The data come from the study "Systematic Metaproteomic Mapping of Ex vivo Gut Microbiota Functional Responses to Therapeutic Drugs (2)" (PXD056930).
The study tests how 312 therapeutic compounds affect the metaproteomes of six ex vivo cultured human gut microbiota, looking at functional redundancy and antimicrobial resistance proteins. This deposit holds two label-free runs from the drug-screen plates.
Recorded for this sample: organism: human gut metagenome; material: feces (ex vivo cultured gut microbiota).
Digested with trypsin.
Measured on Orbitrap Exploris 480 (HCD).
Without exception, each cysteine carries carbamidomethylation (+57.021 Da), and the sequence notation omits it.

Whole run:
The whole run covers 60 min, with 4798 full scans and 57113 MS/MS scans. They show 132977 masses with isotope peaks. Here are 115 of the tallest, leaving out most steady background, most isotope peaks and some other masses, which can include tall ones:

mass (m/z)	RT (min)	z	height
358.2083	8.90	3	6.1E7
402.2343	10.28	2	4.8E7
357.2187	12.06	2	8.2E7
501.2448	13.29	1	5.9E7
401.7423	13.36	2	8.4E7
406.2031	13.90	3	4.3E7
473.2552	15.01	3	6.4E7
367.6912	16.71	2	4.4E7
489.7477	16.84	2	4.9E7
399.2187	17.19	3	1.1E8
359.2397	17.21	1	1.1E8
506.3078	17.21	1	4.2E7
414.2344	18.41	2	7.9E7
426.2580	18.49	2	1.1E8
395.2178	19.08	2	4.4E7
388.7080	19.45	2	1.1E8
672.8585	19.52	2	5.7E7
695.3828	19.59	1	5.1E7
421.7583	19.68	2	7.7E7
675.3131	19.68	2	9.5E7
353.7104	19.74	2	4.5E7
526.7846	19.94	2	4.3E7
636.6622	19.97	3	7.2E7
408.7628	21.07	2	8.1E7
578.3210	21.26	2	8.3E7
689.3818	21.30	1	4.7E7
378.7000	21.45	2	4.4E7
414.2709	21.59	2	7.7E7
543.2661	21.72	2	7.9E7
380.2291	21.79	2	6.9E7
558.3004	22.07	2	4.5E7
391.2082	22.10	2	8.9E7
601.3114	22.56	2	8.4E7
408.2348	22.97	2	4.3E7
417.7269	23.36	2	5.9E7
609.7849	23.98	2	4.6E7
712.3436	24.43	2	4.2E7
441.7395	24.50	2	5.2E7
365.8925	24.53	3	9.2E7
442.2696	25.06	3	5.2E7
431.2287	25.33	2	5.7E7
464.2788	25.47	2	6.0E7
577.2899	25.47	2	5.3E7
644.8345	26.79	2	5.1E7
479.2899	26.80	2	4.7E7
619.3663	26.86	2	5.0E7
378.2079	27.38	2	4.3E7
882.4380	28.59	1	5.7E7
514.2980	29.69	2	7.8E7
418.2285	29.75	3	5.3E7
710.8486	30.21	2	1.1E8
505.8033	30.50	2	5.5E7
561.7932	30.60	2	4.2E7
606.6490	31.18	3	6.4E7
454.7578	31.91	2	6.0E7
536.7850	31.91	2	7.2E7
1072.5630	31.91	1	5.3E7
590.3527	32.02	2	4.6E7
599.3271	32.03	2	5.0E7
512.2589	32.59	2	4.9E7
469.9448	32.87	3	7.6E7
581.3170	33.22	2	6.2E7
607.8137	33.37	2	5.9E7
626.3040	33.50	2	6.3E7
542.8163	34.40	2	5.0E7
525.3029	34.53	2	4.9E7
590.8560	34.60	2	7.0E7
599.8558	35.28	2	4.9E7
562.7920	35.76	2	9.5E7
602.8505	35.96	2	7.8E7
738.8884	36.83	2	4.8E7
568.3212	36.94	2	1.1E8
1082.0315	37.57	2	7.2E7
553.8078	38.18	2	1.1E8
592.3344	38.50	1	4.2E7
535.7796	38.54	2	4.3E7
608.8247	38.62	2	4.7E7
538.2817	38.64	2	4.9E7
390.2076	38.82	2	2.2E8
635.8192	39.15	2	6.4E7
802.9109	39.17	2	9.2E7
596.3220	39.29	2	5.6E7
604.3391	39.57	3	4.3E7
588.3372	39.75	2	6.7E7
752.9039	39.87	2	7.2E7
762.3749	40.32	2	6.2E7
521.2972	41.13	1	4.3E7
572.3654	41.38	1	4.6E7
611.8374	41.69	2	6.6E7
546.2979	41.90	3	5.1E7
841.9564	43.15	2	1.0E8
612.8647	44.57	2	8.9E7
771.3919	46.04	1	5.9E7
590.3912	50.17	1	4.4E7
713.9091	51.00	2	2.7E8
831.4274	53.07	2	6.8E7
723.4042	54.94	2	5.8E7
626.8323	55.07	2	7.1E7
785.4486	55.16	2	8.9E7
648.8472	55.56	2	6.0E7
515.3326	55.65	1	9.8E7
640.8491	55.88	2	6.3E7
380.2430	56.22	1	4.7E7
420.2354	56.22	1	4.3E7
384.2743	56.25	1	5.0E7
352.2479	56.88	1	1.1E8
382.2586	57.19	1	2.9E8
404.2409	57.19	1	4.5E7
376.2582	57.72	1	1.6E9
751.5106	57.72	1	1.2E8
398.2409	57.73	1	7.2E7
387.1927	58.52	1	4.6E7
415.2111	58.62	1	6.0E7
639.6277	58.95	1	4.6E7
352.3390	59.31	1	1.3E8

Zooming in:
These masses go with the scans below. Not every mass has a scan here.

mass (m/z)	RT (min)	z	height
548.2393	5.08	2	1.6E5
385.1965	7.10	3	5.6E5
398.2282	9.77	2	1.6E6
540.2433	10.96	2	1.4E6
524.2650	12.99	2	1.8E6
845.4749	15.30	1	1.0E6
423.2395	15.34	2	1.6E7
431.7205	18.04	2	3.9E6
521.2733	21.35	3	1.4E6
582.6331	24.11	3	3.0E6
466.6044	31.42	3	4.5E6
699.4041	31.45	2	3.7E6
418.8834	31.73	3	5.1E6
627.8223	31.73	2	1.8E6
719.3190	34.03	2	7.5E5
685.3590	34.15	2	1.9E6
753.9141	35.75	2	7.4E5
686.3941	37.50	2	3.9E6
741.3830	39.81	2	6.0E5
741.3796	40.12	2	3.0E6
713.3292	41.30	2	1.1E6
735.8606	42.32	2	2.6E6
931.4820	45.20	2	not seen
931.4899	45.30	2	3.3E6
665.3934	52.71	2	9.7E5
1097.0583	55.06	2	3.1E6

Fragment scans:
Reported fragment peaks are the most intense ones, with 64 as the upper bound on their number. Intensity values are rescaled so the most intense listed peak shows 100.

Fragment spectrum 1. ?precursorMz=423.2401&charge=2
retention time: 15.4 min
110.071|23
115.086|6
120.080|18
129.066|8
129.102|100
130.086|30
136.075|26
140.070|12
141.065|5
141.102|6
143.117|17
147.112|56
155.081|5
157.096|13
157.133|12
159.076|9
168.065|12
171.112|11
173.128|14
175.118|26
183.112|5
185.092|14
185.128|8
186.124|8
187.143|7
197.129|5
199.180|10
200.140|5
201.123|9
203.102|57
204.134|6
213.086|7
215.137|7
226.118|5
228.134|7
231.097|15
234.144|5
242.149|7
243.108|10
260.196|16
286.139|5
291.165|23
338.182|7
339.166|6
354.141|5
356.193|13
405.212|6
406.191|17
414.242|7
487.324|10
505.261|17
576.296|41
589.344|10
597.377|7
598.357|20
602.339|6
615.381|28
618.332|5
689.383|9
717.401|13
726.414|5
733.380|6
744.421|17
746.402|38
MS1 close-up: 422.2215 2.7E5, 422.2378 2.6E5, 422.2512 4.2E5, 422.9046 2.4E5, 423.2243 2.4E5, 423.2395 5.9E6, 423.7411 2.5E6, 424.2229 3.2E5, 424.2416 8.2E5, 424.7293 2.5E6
Peaks accounted for: 147.112 = y1 +K | 234.144 = y2 +S | 291.165 = y3 +G | 406.191 = y4 +D | 505.261 = y5 +V | 576.296 = y6 +A | 689.383 = y7 +I | 746.402 = y8 +G | 157.096 = b2 +VG | 130.086 = y1-NH3 | 129.102 = a2 | 242.149 = GIA internal | 286.139 = AVD internal
First choice: VGIAVDGSK 0.99

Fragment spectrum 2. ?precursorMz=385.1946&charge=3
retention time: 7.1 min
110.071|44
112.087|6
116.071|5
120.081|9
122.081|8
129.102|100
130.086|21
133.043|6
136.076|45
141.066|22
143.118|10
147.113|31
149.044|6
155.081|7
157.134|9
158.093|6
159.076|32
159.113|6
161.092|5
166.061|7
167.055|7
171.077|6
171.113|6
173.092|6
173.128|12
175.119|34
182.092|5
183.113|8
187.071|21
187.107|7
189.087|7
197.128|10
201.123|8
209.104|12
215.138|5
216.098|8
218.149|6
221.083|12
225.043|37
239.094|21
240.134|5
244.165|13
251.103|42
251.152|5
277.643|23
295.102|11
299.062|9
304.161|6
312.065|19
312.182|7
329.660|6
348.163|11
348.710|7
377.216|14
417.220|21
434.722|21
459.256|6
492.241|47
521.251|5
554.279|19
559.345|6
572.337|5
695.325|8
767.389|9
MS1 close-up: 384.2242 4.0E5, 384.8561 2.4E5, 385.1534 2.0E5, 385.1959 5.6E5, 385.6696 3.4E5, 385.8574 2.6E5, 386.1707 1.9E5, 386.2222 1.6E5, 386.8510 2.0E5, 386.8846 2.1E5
Peaks accounted for: 175.119 = y1 +R | 417.220 = y4 +GAN | 554.279 = y5 +H | 277.643 = y5^2+ | 767.389 = y8 +GGV | 434.722 = y9^2+ +T | 187.071 = b2 +GE | 158.093 = y1-NH3 | 159.076 = a2 | 216.098 = TGG internal | 110.071 = H immonium | 112.087 = R-NH3 immonium
First choice: GEVTGGVHGANR 0.99

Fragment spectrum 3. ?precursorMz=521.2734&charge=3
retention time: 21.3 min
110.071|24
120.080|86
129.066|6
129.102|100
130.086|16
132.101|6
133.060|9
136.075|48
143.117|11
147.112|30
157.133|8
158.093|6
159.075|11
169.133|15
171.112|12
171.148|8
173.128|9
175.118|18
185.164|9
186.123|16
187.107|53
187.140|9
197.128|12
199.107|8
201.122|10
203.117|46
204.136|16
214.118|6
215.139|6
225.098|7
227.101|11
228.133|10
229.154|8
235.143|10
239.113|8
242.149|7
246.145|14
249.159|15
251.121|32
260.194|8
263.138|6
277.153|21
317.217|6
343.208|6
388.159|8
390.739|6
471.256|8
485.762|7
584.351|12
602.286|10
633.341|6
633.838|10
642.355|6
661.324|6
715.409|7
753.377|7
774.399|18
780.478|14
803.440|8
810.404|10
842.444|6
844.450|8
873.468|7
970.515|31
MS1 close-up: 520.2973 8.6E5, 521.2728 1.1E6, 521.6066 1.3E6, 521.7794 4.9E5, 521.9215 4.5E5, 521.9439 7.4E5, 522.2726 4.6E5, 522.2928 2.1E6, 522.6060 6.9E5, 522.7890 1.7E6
Peaks accounted for: 147.112 = y1 +K | 204.136 = y2 +G | 317.217 = y3 +I | 774.399 = y7 | 873.468 = y8 +V | 970.515 = y9 +P | 485.762 = y9^2+ | 642.355 = y12^2+ +QGK | 129.102 = y1-H2O | 130.086 = y1-NH3 | 186.123 = y2-H2O | 187.107 = y2-NH3 | 633.341 = y12-H2O^2+ | 633.838 = y12-NH3^2+ | 251.121 = a2 | 120.080 = F immonium
First choice: FMQGKPVAEQEIGK 0.99

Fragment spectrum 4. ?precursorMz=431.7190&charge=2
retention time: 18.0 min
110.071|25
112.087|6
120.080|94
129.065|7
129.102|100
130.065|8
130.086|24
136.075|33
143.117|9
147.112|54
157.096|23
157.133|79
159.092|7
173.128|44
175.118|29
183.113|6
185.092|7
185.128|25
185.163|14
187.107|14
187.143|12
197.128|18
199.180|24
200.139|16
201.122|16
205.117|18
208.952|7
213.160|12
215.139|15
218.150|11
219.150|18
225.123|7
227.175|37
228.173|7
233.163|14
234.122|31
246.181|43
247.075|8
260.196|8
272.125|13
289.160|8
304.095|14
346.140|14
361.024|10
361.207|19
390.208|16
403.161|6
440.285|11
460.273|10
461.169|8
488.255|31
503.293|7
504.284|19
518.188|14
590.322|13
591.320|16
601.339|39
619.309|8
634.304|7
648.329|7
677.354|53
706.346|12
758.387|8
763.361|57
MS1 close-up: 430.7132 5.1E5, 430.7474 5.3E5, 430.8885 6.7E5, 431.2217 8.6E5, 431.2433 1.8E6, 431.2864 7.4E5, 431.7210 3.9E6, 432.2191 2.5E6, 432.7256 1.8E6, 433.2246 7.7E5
Peaks accounted for: 147.112 = y1 +K | 246.181 = y2 +V | 361.207 = y3 +D | 460.273 = y4 +V | 591.320 = y5 +M | 706.346 = y6 +D | 763.361 = y7 +G | 157.096 = b2 +VG | 272.125 = b3 +D | 403.161 = b4 +M | 130.086 = y1-NH3 | 129.102 = a2 | 304.095 = GDM internal | 346.140 = DMV internal | 461.169 = DMVD internal
First choice: VGDMVDVK 0.99

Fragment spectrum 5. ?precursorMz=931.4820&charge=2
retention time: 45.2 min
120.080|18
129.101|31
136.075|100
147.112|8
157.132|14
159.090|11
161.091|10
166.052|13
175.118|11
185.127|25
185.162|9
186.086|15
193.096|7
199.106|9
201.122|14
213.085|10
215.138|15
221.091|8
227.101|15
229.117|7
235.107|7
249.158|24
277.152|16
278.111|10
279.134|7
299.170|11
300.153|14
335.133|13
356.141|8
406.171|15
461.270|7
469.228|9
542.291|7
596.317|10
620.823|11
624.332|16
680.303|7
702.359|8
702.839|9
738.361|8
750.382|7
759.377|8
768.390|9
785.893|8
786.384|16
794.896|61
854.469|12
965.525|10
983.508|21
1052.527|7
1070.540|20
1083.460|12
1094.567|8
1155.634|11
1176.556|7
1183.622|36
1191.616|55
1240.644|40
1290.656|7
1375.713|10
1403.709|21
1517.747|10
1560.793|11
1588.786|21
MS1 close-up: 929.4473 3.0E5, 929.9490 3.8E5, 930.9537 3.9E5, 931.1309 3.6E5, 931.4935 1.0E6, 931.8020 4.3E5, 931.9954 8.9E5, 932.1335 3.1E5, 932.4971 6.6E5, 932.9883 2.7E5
Peaks accounted for: 161.091 = y2 +AA | 185.127 = b2 +LA | 300.153 = b3 +D | 854.469 = b8 | 983.508 = b9 +E | 1070.540 = b10 +S | 1183.622 = b11 +L | 1240.644 = b12 +G | 620.823 = b12^2+ | 1403.709 = b13 +Y | 702.359 = b13^2+ | 1517.747 = b14 +N | 759.377 = b14^2+ | 1588.786 = b15 +A | 794.896 = b15^2+ | 1052.527 = b10-H2O | 785.893 = b15-H2O^2+ | 786.384 = b15-NH3^2+ | 157.132 = a2 | 1155.634 = a11 | 1375.713 = a13 | 1560.793 = a15 | 186.086 = NA internal | 193.096 = GY-CO internal | 201.122 = SL internal | 221.091 = GY internal | 229.117 = DI internal | 278.111 = YN internal | 299.170 = NAI internal | 335.133 = GYN internal | 406.171 = GYNA internal | 136.075 = Y immonium
First choice: LADIGRVEESLGYNAIAA 0.99

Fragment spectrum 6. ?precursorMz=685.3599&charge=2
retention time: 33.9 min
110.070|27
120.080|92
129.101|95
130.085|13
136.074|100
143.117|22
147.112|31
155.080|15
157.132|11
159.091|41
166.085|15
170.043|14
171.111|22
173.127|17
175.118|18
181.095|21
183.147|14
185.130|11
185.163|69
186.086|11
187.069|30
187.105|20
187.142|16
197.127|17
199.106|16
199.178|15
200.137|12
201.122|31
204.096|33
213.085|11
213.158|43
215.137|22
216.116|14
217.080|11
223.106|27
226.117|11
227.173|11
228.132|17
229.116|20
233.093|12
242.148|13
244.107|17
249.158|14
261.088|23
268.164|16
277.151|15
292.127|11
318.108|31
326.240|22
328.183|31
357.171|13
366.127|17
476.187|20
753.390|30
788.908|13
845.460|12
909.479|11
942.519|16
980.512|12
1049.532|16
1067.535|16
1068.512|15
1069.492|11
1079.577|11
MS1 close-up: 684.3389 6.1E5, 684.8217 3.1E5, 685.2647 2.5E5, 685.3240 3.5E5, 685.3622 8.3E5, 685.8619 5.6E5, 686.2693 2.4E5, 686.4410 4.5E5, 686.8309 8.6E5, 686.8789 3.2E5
Peaks accounted for: 204.096 = y2 +NA | 213.158 = b2 +VL | 328.183 = b3 +D | 909.479 = b8 | 980.512 = b9 +A | 1067.535 = b10 +S | 186.086 = y2-H2O | 187.069 = y2-NH3 | 1049.532 = b10-H2O | 185.163 = a2 | 110.070 = H immonium
First choice: VLDLIAHM[+15.9949]ASVNA 0.99

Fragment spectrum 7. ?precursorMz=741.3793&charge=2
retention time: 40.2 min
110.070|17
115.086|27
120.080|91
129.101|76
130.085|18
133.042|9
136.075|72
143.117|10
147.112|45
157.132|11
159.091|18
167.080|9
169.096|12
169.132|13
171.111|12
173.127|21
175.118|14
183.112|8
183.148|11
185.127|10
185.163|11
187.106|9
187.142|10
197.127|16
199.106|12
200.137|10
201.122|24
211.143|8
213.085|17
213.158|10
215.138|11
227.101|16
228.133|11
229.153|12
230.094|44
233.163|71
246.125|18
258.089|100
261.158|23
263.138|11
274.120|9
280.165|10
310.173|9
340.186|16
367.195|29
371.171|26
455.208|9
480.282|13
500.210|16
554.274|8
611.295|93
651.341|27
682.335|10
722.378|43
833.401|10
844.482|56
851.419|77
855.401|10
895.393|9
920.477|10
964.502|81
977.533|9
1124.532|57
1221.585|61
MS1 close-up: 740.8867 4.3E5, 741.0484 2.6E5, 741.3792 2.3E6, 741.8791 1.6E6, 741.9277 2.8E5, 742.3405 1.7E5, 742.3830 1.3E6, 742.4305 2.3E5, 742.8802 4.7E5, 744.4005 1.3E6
Peaks accounted for: 147.112 = y1 +K | 310.173 = y2 +Y | 367.195 = y3 +G | 480.282 = y4 +I | 651.341 = y6 +GN | 722.378 = y7 +A | 851.419 = y8 +E | 964.502 = y9 +I | 1124.532 = y10 +C | 1221.585 = y11 +P | 611.295 = y11^2+ | 261.158 = b2 +IF | 129.101 = y1-H2O | 130.085 = y1-NH3 | 833.401 = y8-H2O | 233.163 = a2 | 143.117 = IG-CO internal | 171.111 = IG internal | 200.137 = NI-CO internal | 228.133 = NI internal | 230.094 = PC-CO internal | 246.125 = CI-CO internal | 258.089 = PC internal | 274.120 = CI internal | 371.171 = PCI internal | 500.210 = PCIE internal | 120.080 = F immonium | 133.042 = C(cam) immonium | 136.075 = Y immonium
First choice: IFPCIEAGNIGYK 0.99

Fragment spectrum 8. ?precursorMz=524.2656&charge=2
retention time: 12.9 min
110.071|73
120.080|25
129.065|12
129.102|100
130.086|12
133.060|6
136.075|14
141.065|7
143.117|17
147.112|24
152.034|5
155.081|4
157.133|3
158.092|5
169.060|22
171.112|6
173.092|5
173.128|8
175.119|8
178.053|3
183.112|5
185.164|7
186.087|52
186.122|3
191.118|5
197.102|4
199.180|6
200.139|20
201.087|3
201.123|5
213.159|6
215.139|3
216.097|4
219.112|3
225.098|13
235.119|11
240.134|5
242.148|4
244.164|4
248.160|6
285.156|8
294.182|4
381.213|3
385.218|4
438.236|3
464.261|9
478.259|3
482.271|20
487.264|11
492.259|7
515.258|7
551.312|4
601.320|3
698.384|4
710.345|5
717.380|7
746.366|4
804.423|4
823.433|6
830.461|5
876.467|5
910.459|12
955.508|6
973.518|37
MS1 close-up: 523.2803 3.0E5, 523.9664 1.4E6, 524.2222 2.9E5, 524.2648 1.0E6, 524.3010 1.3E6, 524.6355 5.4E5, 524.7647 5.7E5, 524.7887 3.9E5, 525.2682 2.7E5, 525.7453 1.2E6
Peaks accounted for: 147.112 = y1 +K | 294.182 = y2 +F | 381.213 = y3 +S | 438.236 = y4 +G | 710.345 = y7 +SNA | 823.433 = y8 +L | 910.459 = y9 +S | 225.098 = b2 +HS | 129.102 = y1-H2O | 130.086 = y1-NH3 | 197.102 = a2 | 515.258 = parent-H2O^2+ | 216.097 = AGS internal | 110.071 = H immonium | 120.080 = F immonium
First choice: HSLSNAGSFK 0.99
Looks chimeric with: GQVLAKPGSIHPHTK, charge 3, m/z 523.97; its peaks: 186.087 = b2 | 248.160 = y2 | 285.156 = b3 | 385.218 = y3 | 482.271 = y4 | 876.467 = y8 | 973.518 = y9

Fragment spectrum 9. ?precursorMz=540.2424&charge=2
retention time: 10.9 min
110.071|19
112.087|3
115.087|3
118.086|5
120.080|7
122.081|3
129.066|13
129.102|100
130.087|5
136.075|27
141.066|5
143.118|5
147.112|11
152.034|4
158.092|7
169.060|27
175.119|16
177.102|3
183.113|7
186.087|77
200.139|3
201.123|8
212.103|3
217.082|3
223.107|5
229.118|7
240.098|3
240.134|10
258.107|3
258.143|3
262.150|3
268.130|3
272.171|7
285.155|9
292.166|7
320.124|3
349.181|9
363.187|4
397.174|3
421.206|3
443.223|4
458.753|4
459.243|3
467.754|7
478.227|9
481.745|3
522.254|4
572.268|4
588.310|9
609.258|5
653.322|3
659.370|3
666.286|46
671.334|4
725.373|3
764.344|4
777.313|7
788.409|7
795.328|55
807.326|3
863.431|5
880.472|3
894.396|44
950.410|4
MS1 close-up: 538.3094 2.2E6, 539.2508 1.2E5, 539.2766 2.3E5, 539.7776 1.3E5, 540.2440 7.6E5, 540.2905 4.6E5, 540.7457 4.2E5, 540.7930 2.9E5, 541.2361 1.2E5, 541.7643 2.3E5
Peaks accounted for: 175.119 = y1 +R | 262.150 = y2 +S | 349.181 = y3 +S | 478.227 = y4 +E | 666.286 = y6 +GM | 795.328 = y7 +E | 894.396 = y8 +V | 186.087 = b2 +GQ | 285.155 = b3 +V | 777.313 = y7-H2O | 169.060 = b2-NH3 | 268.130 = b3-NH3 | 397.174 = b4-NH3 | 158.092 = a2 | 201.123 = VE-CO internal | 217.082 = ES internal | 229.118 = VE internal | 112.087 = R-NH3 immonium
First choice: GQVEGMESSR 0.99

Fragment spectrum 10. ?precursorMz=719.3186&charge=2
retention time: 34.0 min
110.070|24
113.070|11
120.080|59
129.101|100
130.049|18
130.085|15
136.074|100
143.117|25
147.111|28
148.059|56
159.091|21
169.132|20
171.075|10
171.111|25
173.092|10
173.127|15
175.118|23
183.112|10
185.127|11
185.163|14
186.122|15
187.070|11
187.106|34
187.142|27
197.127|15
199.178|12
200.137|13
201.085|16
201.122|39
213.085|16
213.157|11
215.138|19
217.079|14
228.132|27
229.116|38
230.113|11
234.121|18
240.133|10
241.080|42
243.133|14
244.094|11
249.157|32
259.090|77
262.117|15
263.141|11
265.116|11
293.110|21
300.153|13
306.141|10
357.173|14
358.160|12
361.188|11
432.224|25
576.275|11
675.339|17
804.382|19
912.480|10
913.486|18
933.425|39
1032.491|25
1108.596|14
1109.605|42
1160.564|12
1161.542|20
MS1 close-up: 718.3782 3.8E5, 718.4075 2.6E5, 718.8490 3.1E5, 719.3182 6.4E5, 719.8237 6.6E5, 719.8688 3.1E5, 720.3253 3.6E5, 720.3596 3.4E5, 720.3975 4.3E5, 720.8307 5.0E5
Peaks accounted for: 148.059 = y1 +E | 576.275 = b5 | 675.339 = b6 +V | 804.382 = b7 +E | 933.425 = b8 +E | 1032.491 = b9 +V | 1161.542 = b10 +E | 130.049 = y1-H2O | 259.090 = y2-H2O | 358.160 = VEE internal | 432.224 = ANFV internal | 120.080 = F immonium
First choice: KDANFVEEVEEE 0.99

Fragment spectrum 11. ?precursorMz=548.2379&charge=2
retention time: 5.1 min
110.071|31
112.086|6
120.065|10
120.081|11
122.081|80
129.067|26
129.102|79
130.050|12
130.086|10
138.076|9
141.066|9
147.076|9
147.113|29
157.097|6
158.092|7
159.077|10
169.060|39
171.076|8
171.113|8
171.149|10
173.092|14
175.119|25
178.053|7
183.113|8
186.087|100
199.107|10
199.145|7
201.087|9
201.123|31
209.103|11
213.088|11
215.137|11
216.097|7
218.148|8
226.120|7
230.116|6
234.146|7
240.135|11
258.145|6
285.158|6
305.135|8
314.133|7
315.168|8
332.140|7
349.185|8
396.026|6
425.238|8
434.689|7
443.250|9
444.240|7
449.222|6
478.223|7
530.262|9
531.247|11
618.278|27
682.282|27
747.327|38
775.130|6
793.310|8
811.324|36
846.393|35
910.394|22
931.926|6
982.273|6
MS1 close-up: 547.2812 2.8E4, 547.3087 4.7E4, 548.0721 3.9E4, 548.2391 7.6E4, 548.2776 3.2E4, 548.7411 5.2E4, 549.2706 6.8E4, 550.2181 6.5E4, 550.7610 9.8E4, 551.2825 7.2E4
Relative to scan 9, this peptide measures about 15.99 Da heavier. Shared peaks include that scan's b2, b3, y1, y3 and y4. Moved by the same mass: scan 9's y6 to 682.282, y7 to 811.324, y8 to 910.394.
Peaks accounted for: 175.119 = y1 +R | 349.185 = y3 +SS | 478.223 = y4 +E | 682.282 = y6 +GM[+15.9949] | 811.324 = y7 +E | 910.394 = y8 +V | 186.087 = b2 +GQ | 285.158 = b3 +V | 747.327 = y7-CH4SO | 793.310 = y7-H2O | 846.393 = y8-CH4SO | 169.060 = b2-NH3 | 158.092 = a2 | 112.086 = R-NH3 immonium
First choice: GQVEGM[+15.9949]ESSR 0.99

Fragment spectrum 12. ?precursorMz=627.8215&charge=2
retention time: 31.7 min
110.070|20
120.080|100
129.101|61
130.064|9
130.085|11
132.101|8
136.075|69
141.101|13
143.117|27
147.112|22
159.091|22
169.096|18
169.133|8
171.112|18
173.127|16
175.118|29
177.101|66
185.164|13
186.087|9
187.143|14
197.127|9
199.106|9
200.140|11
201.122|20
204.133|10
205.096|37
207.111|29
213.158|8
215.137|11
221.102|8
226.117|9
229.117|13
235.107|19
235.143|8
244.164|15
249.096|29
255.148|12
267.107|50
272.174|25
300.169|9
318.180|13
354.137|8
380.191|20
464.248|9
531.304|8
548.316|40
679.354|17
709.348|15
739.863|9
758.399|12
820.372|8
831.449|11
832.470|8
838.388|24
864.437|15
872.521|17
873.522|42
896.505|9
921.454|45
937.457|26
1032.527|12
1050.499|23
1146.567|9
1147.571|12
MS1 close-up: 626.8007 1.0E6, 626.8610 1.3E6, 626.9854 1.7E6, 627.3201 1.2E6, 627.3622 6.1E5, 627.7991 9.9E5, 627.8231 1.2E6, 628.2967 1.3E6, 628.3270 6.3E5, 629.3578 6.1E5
Peaks accounted for: 147.112 = y1 +K | 204.133 = y2 +G | 709.348 = y6 | 838.388 = y7 +E | 937.457 = y8 +V | 205.096 = b2 +FG | 318.180 = b3 +I | 129.101 = y1-H2O | 130.085 = y1-NH3 | 820.372 = y7-H2O | 1032.527 = y9-H2O | 300.169 = b3-H2O | 177.101 = a2 | 120.080 = F immonium
First choice: FGIVEFDKDGK 0.99
Looks chimeric with: GFEGGQMPLYR, charge 2, m/z 627.80; its peaks: 175.118 = y1 | 548.316 = y4 | 679.354 = y5 | 864.437 = y7 | 921.454 = y8 | 1050.499 = y9

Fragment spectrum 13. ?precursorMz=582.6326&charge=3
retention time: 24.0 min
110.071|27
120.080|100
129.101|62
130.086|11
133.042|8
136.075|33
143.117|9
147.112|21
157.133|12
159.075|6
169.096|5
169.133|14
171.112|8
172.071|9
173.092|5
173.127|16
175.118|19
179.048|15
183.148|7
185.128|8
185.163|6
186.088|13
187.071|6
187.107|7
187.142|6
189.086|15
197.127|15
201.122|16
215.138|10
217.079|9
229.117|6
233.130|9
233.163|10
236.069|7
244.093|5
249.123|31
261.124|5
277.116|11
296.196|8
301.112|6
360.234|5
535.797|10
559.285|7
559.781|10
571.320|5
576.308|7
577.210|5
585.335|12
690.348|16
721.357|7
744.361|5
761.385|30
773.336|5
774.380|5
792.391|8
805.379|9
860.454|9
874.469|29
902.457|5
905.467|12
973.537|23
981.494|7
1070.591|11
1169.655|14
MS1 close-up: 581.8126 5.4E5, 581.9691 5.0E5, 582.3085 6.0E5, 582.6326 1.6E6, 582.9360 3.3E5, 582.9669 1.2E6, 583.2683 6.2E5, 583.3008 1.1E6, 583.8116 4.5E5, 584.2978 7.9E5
Peaks accounted for: 175.118 = y1 +R | 360.234 = y3 +GK | 576.308 = y5 +SE | 690.348 = y6 +N | 761.385 = y7 +A | 874.469 = y8 +I | 973.537 = y9 +V | 1169.655 = y11 +PV | 585.335 = y11^2+ | 277.116 = b2 +FE | 773.336 = b7 | 559.285 = y5-NH3 | 744.361 = y7-NH3 | 249.123 = a2 | 296.196 = PVV internal | 301.112 = EGN internal | 120.080 = F immonium
First choice: FEGNEPVVIANSEGKR 0.99

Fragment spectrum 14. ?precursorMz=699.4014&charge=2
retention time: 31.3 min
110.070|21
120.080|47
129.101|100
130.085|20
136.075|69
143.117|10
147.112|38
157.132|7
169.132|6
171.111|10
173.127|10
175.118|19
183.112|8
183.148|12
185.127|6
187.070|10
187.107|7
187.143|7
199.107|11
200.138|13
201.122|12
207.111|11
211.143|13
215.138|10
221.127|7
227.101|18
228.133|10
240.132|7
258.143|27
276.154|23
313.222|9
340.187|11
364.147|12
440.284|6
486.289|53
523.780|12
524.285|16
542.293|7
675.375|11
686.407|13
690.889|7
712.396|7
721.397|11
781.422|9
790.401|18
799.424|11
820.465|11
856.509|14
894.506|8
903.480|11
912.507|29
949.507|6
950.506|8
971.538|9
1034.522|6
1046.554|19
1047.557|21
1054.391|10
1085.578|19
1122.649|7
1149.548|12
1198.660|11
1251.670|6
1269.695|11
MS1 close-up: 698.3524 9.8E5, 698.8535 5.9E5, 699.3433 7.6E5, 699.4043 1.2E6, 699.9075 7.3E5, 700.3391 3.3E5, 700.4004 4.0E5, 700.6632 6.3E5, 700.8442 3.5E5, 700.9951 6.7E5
Peaks accounted for: 147.112 = y1 +K | 276.154 = y2 +E | 486.289 = y4 +PI | 686.407 = y6 +SL | 856.509 = y8 +GI | 971.538 = y9 +D | 1085.578 = y10 +N | 1198.660 = y11 +I | 1269.695 = y12 +A | 200.138 = b2 +KA | 313.222 = b3 +I | 542.293 = b5 +ND | 712.396 = b7 +GI | 799.424 = b8 +S | 912.507 = b9 +L | 1122.649 = b11 +PI | 1251.670 = b12 +E | 129.101 = y1-H2O | 130.085 = y1-NH3 | 258.143 = y2-H2O | 183.112 = b2-NH3 | 524.285 = b5-H2O | 781.422 = b8-H2O | 894.506 = b9-H2O | 690.889 = parent-NH3^2+ | 340.187 = PIE internal
First choice: KAINDGISLPIEK 0.99
Looks chimeric with: FTDMIDGQTITR, charge 2, m/z 699.34; its peaks: 175.118 = y1 | 364.147 = b3 | 675.375 = y6 | 790.401 = y7 | 903.480 = y8 | 1034.522 = y9 | 1149.548 = y10

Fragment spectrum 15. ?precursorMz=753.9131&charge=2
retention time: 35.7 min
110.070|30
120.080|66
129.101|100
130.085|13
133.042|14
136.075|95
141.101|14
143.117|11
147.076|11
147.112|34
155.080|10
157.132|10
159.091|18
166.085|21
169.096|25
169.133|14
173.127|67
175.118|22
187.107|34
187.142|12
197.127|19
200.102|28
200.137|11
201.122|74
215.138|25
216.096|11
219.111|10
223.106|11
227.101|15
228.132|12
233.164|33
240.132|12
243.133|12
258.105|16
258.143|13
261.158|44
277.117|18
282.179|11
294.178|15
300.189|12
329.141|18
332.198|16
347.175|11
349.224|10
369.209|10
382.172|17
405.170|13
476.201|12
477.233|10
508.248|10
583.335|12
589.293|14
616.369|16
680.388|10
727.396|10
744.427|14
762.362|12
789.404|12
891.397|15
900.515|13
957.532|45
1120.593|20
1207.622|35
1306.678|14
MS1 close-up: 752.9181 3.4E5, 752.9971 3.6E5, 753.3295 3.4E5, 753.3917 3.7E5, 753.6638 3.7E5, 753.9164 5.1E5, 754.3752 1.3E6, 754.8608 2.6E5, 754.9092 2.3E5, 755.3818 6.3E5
Peaks accounted for: 147.112 = y1 +K | 616.369 = y6 | 744.427 = y7 +Q | 900.515 = y9 +GV | 957.532 = y10 +G | 1120.593 = y11 +Y | 1207.622 = y12 +S | 1306.678 = y13 +V | 201.122 = b2 +SI | 300.189 = b3 +V | 129.101 = y1-H2O | 130.085 = y1-NH3 | 258.143 = y2-H2O | 727.396 = y7-NH3 | 282.179 = b3-H2O | 369.209 = b4-H2O | 589.293 = b6-H2O | 173.127 = a2 | 228.132 = GGL internal | 136.075 = Y immonium
First choice: SIVSYGGVQGGLLEK 0.99

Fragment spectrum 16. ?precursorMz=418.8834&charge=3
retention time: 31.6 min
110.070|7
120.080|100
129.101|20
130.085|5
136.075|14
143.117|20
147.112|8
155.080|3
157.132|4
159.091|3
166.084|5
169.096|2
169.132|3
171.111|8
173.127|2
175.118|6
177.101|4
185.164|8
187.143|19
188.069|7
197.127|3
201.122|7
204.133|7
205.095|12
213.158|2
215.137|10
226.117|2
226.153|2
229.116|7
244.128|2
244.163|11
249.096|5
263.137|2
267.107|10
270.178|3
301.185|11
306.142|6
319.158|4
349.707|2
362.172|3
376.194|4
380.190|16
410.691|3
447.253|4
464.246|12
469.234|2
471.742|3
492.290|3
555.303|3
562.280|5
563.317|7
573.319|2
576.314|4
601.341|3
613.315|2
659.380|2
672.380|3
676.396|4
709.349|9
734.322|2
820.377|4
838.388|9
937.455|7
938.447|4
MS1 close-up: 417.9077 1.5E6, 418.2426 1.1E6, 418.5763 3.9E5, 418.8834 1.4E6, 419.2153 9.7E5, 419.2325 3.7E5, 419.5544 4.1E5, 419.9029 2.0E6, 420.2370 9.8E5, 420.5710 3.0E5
Same neutral mass as scan 12, in a different charge state and at about the same time. Recurring here: that scan's b2, y1, y2, y6, y7 and y8.
Peaks accounted for: 147.112 = y1 +K | 204.133 = y2 +G | 319.158 = y3 +D | 447.253 = y4 +K | 562.280 = y5 +D | 709.349 = y6 +F | 838.388 = y7 +E | 937.455 = y8 +V | 469.234 = y8^2+ | 205.095 = b2 +FG | 129.101 = y1-H2O | 130.085 = y1-NH3 | 820.377 = y7-H2O | 410.691 = y7-H2O^2+ | 177.101 = a2 | 270.178 = GIV internal | 120.080 = F immonium
First choice: FGIVEFDKDGK 0.99

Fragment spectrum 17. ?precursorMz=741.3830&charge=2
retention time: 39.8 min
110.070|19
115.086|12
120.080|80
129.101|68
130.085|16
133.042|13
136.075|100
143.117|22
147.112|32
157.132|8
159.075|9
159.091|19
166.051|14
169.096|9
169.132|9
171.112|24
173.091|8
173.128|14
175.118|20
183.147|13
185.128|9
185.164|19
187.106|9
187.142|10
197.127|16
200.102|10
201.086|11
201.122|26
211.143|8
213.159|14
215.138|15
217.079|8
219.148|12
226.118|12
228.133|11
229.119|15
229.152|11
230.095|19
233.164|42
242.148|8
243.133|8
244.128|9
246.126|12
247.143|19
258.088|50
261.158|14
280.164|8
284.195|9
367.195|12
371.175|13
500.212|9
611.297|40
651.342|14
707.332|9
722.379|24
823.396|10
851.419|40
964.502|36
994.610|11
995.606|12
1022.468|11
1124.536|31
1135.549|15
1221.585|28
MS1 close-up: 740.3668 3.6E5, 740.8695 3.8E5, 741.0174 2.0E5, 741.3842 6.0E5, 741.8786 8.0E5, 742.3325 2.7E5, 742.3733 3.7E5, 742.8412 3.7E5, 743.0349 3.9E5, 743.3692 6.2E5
The same precursor as scan 7 and at about the same time. Recurring here: that scan's y3, y6, y7, y8, y9, y10, y11 and y11^2+.
Peaks accounted for: 147.112 = y1 +K | 367.195 = y3 +GY | 651.342 = y6 +GNI | 722.379 = y7 +A | 851.419 = y8 +E | 964.502 = y9 +I | 1124.536 = y10 +C | 1221.585 = y11 +P | 611.297 = y11^2+ | 261.158 = b2 +IF | 129.101 = y1-H2O | 130.085 = y1-NH3 | 233.164 = a2 | 143.117 = IG-CO internal | 171.112 = IG internal | 173.091 = EA-CO internal | 201.086 = EA internal | 215.138 = IE-CO internal | 228.133 = NI internal | 230.095 = PC-CO internal | 243.133 = IE internal | 258.088 = PC internal | 371.175 = PCI internal | 500.212 = PCIE internal | 120.080 = F immonium | 133.042 = C(cam) immonium | 136.075 = Y immonium
First choice: IFPCIEAGNIGYK 0.90

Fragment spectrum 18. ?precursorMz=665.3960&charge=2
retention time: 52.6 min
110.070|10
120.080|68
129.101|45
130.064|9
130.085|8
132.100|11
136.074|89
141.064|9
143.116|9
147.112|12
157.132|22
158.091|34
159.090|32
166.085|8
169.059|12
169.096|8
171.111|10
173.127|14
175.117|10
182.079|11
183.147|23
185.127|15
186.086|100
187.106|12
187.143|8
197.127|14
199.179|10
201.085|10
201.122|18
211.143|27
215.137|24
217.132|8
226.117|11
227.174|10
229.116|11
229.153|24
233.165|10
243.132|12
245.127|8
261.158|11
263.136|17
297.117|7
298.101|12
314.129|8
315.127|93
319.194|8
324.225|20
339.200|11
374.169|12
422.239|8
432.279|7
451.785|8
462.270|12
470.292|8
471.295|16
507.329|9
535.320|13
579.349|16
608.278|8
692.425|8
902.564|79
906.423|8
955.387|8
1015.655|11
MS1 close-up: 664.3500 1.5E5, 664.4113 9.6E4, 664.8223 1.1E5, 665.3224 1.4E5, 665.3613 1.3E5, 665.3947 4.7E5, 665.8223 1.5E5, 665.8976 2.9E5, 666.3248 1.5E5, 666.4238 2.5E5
Peaks accounted for: 147.112 = y1 +K | 319.194 = y3 +TA | 432.279 = y4 +L | 579.349 = y5 +F | 692.425 = y6 +I | 902.564 = y8 +PI | 451.785 = y8^2+ | 1015.655 = y9 +I | 186.086 = b2 +NA | 315.127 = b3 +E | 129.101 = y1-H2O | 130.085 = y1-NH3 | 201.122 = y2-NH3 | 169.059 = b2-NH3 | 297.117 = b3-H2O | 298.101 = b3-NH3 | 158.091 = a2 | 183.147 = IP-CO internal | 187.143 = LT-CO internal | 197.127 = LT-H2O internal | 199.179 = II-CO internal | 201.085 = AE internal | 211.143 = IP internal | 215.137 = LT internal | 227.174 = II internal | 233.165 = IF-CO internal | 243.132 = EI internal | 261.158 = IF internal | 324.225 = IPI internal | 471.295 = PIIF internal | 120.080 = F immonium
First choice: NAEIPIIFLTAK 0.99

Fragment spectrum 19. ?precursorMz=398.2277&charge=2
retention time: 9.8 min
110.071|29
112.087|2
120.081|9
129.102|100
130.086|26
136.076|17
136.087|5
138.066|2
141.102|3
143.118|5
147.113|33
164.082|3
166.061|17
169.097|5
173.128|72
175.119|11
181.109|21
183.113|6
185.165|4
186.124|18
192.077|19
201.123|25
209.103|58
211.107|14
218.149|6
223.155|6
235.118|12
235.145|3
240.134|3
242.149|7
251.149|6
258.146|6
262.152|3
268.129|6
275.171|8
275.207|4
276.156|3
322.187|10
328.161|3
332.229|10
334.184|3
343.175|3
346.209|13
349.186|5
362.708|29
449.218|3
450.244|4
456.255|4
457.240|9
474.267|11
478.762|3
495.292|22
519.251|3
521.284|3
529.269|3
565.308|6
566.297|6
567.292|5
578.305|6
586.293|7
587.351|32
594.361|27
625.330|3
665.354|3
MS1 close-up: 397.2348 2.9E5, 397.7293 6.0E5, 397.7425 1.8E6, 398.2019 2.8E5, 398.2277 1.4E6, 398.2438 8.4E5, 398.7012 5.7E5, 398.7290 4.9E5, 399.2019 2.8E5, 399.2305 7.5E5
Peaks accounted for: 147.113 = y1 +K | 218.149 = y2 +A | 275.171 = y3 +G | 346.209 = y4 +A | 474.267 = y5 +Q | 587.351 = y6 +I | 362.708 = y7^2+ +H | 209.103 = b2 +AH | 322.187 = b3 +I | 450.244 = b4 +Q | 521.284 = b5 +A | 578.305 = b6 +G | 129.102 = y1-H2O | 130.086 = y1-NH3 | 201.123 = y2-NH3 | 258.146 = y3-NH3 | 457.240 = y5-NH3 | 181.109 = a2 | 223.155 = HI-CO internal | 242.149 = IQ internal | 251.149 = HI internal | 328.161 = QAGA internal | 110.071 = H immonium
First choice: AHIQAGAK 0.99

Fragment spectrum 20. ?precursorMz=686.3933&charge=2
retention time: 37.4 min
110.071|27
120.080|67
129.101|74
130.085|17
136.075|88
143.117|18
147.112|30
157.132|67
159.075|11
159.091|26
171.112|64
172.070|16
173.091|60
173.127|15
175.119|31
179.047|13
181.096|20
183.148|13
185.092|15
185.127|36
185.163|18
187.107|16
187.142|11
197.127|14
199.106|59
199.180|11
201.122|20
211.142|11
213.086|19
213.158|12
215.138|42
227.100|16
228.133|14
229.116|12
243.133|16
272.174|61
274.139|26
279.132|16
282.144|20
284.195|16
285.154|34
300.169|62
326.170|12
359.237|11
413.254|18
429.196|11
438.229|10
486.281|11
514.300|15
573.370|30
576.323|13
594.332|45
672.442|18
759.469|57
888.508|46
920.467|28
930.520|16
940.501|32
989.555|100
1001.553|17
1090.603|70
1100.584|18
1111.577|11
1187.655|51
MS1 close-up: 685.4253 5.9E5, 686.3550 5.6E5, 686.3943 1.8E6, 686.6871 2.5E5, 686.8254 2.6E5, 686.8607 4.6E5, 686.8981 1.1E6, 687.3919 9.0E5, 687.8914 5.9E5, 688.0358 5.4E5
Peaks accounted for: 175.119 = y1 +R | 359.237 = y3 +AL | 573.370 = y5 +TI | 672.442 = y6 +V | 759.469 = y7 +S | 888.508 = y8 +E | 989.555 = y9 +T | 1090.603 = y10 +T | 1187.655 = y11 +P | 594.332 = y11^2+ | 185.127 = b2 +AL | 486.281 = y9-H2O^2+ | 157.132 = a2 | 429.196 = PTTE internal
First choice: ALPTTESVTIALR 0.99

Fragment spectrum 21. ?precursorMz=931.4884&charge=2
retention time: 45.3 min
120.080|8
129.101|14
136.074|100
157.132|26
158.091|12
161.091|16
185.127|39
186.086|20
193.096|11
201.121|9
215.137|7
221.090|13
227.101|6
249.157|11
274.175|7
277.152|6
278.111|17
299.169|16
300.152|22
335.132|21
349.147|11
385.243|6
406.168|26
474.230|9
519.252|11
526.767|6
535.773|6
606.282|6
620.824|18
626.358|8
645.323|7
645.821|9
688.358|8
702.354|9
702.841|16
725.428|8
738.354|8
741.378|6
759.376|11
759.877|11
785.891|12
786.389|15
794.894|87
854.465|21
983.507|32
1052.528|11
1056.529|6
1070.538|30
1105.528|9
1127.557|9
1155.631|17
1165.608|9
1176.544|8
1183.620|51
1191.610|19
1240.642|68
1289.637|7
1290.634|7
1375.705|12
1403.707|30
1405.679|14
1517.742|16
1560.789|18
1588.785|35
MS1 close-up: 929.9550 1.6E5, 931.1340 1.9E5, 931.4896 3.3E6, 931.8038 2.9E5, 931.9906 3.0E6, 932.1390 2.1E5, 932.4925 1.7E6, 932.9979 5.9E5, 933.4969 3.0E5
The same precursor as scan 5 and at about the same time. Shared peaks include that scan's b12^2+, b13, b13^2+, b14, b14^2+, b15, b15^2+ and y2.
Peaks accounted for: 161.091 = y2 +AA | 274.175 = y3 +I | 185.127 = b2 +LA | 300.152 = b3 +D | 626.358 = b6 +IGR | 725.428 = b7 +V | 854.465 = b8 +E | 983.507 = b9 +E | 1070.538 = b10 +S | 535.773 = b10^2+ | 1183.620 = b11 +L | 1240.642 = b12 +G | 620.824 = b12^2+ | 1403.707 = b13 +Y | 702.354 = b13^2+ | 1517.742 = b14 +N | 759.376 = b14^2+ | 1588.785 = b15 +A | 794.894 = b15^2+ | 1052.528 = b10-H2O | 526.767 = b10-H2O^2+ | 1165.608 = b11-H2O | 785.891 = b15-H2O^2+ | 786.389 = b15-NH3^2+ | 157.132 = a2 | 1155.631 = a11 | 1375.705 = a13 | 1560.789 = a15 | 158.091 = NA-CO internal | 186.086 = NA internal | 193.096 = GY-CO internal | 201.121 = SL internal | 221.090 = GY internal | 278.111 = YN internal | 299.169 = NAI internal | 335.132 = GYN internal | 349.147 = YNA internal | 406.168 = GYNA internal | 136.074 = Y immonium | 759.877 = b14^2+ iso1
First choice: LADIGRVEESLGYNAIAA 0.99

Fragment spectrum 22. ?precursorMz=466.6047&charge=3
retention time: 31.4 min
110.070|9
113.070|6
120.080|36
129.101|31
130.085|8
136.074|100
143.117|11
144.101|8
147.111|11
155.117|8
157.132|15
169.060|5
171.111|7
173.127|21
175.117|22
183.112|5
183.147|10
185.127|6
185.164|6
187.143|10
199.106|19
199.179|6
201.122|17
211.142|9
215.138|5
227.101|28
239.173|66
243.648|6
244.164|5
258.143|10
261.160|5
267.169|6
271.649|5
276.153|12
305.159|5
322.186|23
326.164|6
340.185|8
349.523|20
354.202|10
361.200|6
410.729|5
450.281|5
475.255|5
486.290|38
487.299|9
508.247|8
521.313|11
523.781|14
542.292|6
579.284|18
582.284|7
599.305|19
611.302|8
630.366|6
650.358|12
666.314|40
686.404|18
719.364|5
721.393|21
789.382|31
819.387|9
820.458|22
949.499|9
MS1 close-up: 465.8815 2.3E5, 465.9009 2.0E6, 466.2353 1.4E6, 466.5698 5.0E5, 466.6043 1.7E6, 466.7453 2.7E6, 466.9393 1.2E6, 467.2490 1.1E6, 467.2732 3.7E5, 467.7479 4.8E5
The same neutral mass as scan 14, at another charge and at about the same time. Shared peaks include that scan's b5, y1, y2, y4 and y6.
Peaks accounted for: 147.111 = y1 +K | 276.153 = y2 +E | 486.290 = y4 +PI | 243.648 = y4^2+ | 686.404 = y6 +SL | 542.292 = b5 | 271.649 = b5^2+ | 599.305 = b6 +G | 129.101 = y1-H2O | 130.085 = y1-NH3 | 258.143 = y2-H2O | 183.112 = b2-NH3 | 582.284 = b6-NH3
First choice: KAINDGISLPIEK 0.99
Looks chimeric with: EGYPEVAEAFKR, charge 3, m/z 465.90; its peaks: 175.117 = y1 | 450.281 = y3 | 521.313 = y4 | 650.358 = y5 | 721.393 = y6 | 820.458 = y7 | 949.499 = y8

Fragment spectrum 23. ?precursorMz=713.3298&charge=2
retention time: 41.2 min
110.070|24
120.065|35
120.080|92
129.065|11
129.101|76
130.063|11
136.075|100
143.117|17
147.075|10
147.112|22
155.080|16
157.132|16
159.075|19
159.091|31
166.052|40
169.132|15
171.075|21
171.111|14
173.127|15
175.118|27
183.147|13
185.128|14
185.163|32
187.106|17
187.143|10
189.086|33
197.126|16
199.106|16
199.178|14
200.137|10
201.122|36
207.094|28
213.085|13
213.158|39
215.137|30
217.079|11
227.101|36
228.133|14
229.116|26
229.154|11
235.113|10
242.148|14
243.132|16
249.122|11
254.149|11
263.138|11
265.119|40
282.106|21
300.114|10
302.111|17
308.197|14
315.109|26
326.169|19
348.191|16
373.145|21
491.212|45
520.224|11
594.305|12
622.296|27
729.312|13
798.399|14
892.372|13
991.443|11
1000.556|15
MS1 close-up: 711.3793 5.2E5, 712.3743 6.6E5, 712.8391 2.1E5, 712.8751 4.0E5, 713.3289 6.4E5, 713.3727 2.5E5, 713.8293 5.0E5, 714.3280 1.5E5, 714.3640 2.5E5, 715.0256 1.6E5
Peaks accounted for: 120.065 = y1 +T | 207.094 = y2 +S | 302.111 = b2 +WD | 373.145 = b3 +A | 729.312 = b7 | 892.372 = b8 +Y | 991.443 = b9 +V | 189.086 = y2-H2O | 228.133 = AVG internal | 136.075 = Y immonium | 159.091 = W immonium
First choice: WDAVGAEYVVEST 0.85

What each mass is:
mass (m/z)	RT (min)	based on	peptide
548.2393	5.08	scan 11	GQVEGM[+15.9949]ESSR
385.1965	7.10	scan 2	GEVTGGVHGANR
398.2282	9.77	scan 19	AHIQAGAK
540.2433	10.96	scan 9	GQVEGMESSR
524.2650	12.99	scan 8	HSLSNAGSFK
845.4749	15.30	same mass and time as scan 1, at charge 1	VGIAVDGSK
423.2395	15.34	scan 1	VGIAVDGSK
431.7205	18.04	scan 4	VGDMVDVK
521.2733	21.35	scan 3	FMQGKPVAEQEIGK
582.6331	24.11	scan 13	FEGNEPVVIANSEGKR
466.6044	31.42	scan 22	KAINDGISLPIEK
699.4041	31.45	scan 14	KAINDGISLPIEK
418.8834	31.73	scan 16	FGIVEFDKDGK
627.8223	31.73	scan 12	FGIVEFDKDGK
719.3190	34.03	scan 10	KDANFVEEVEEE
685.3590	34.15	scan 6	VLDLIAHM[+15.9949]ASVNA
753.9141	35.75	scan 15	SIVSYGGVQGGLLEK
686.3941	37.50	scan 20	ALPTTESVTIALR
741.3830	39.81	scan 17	IFPCIEAGNIGYK
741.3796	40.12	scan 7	IFPCIEAGNIGYK
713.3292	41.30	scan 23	WDAVGAEYVVEST
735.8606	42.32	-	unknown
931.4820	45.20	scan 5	LADIGRVEESLGYNAIAA
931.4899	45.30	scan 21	LADIGRVEESLGYNAIAA
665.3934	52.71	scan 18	NAEIPIIFLTAK
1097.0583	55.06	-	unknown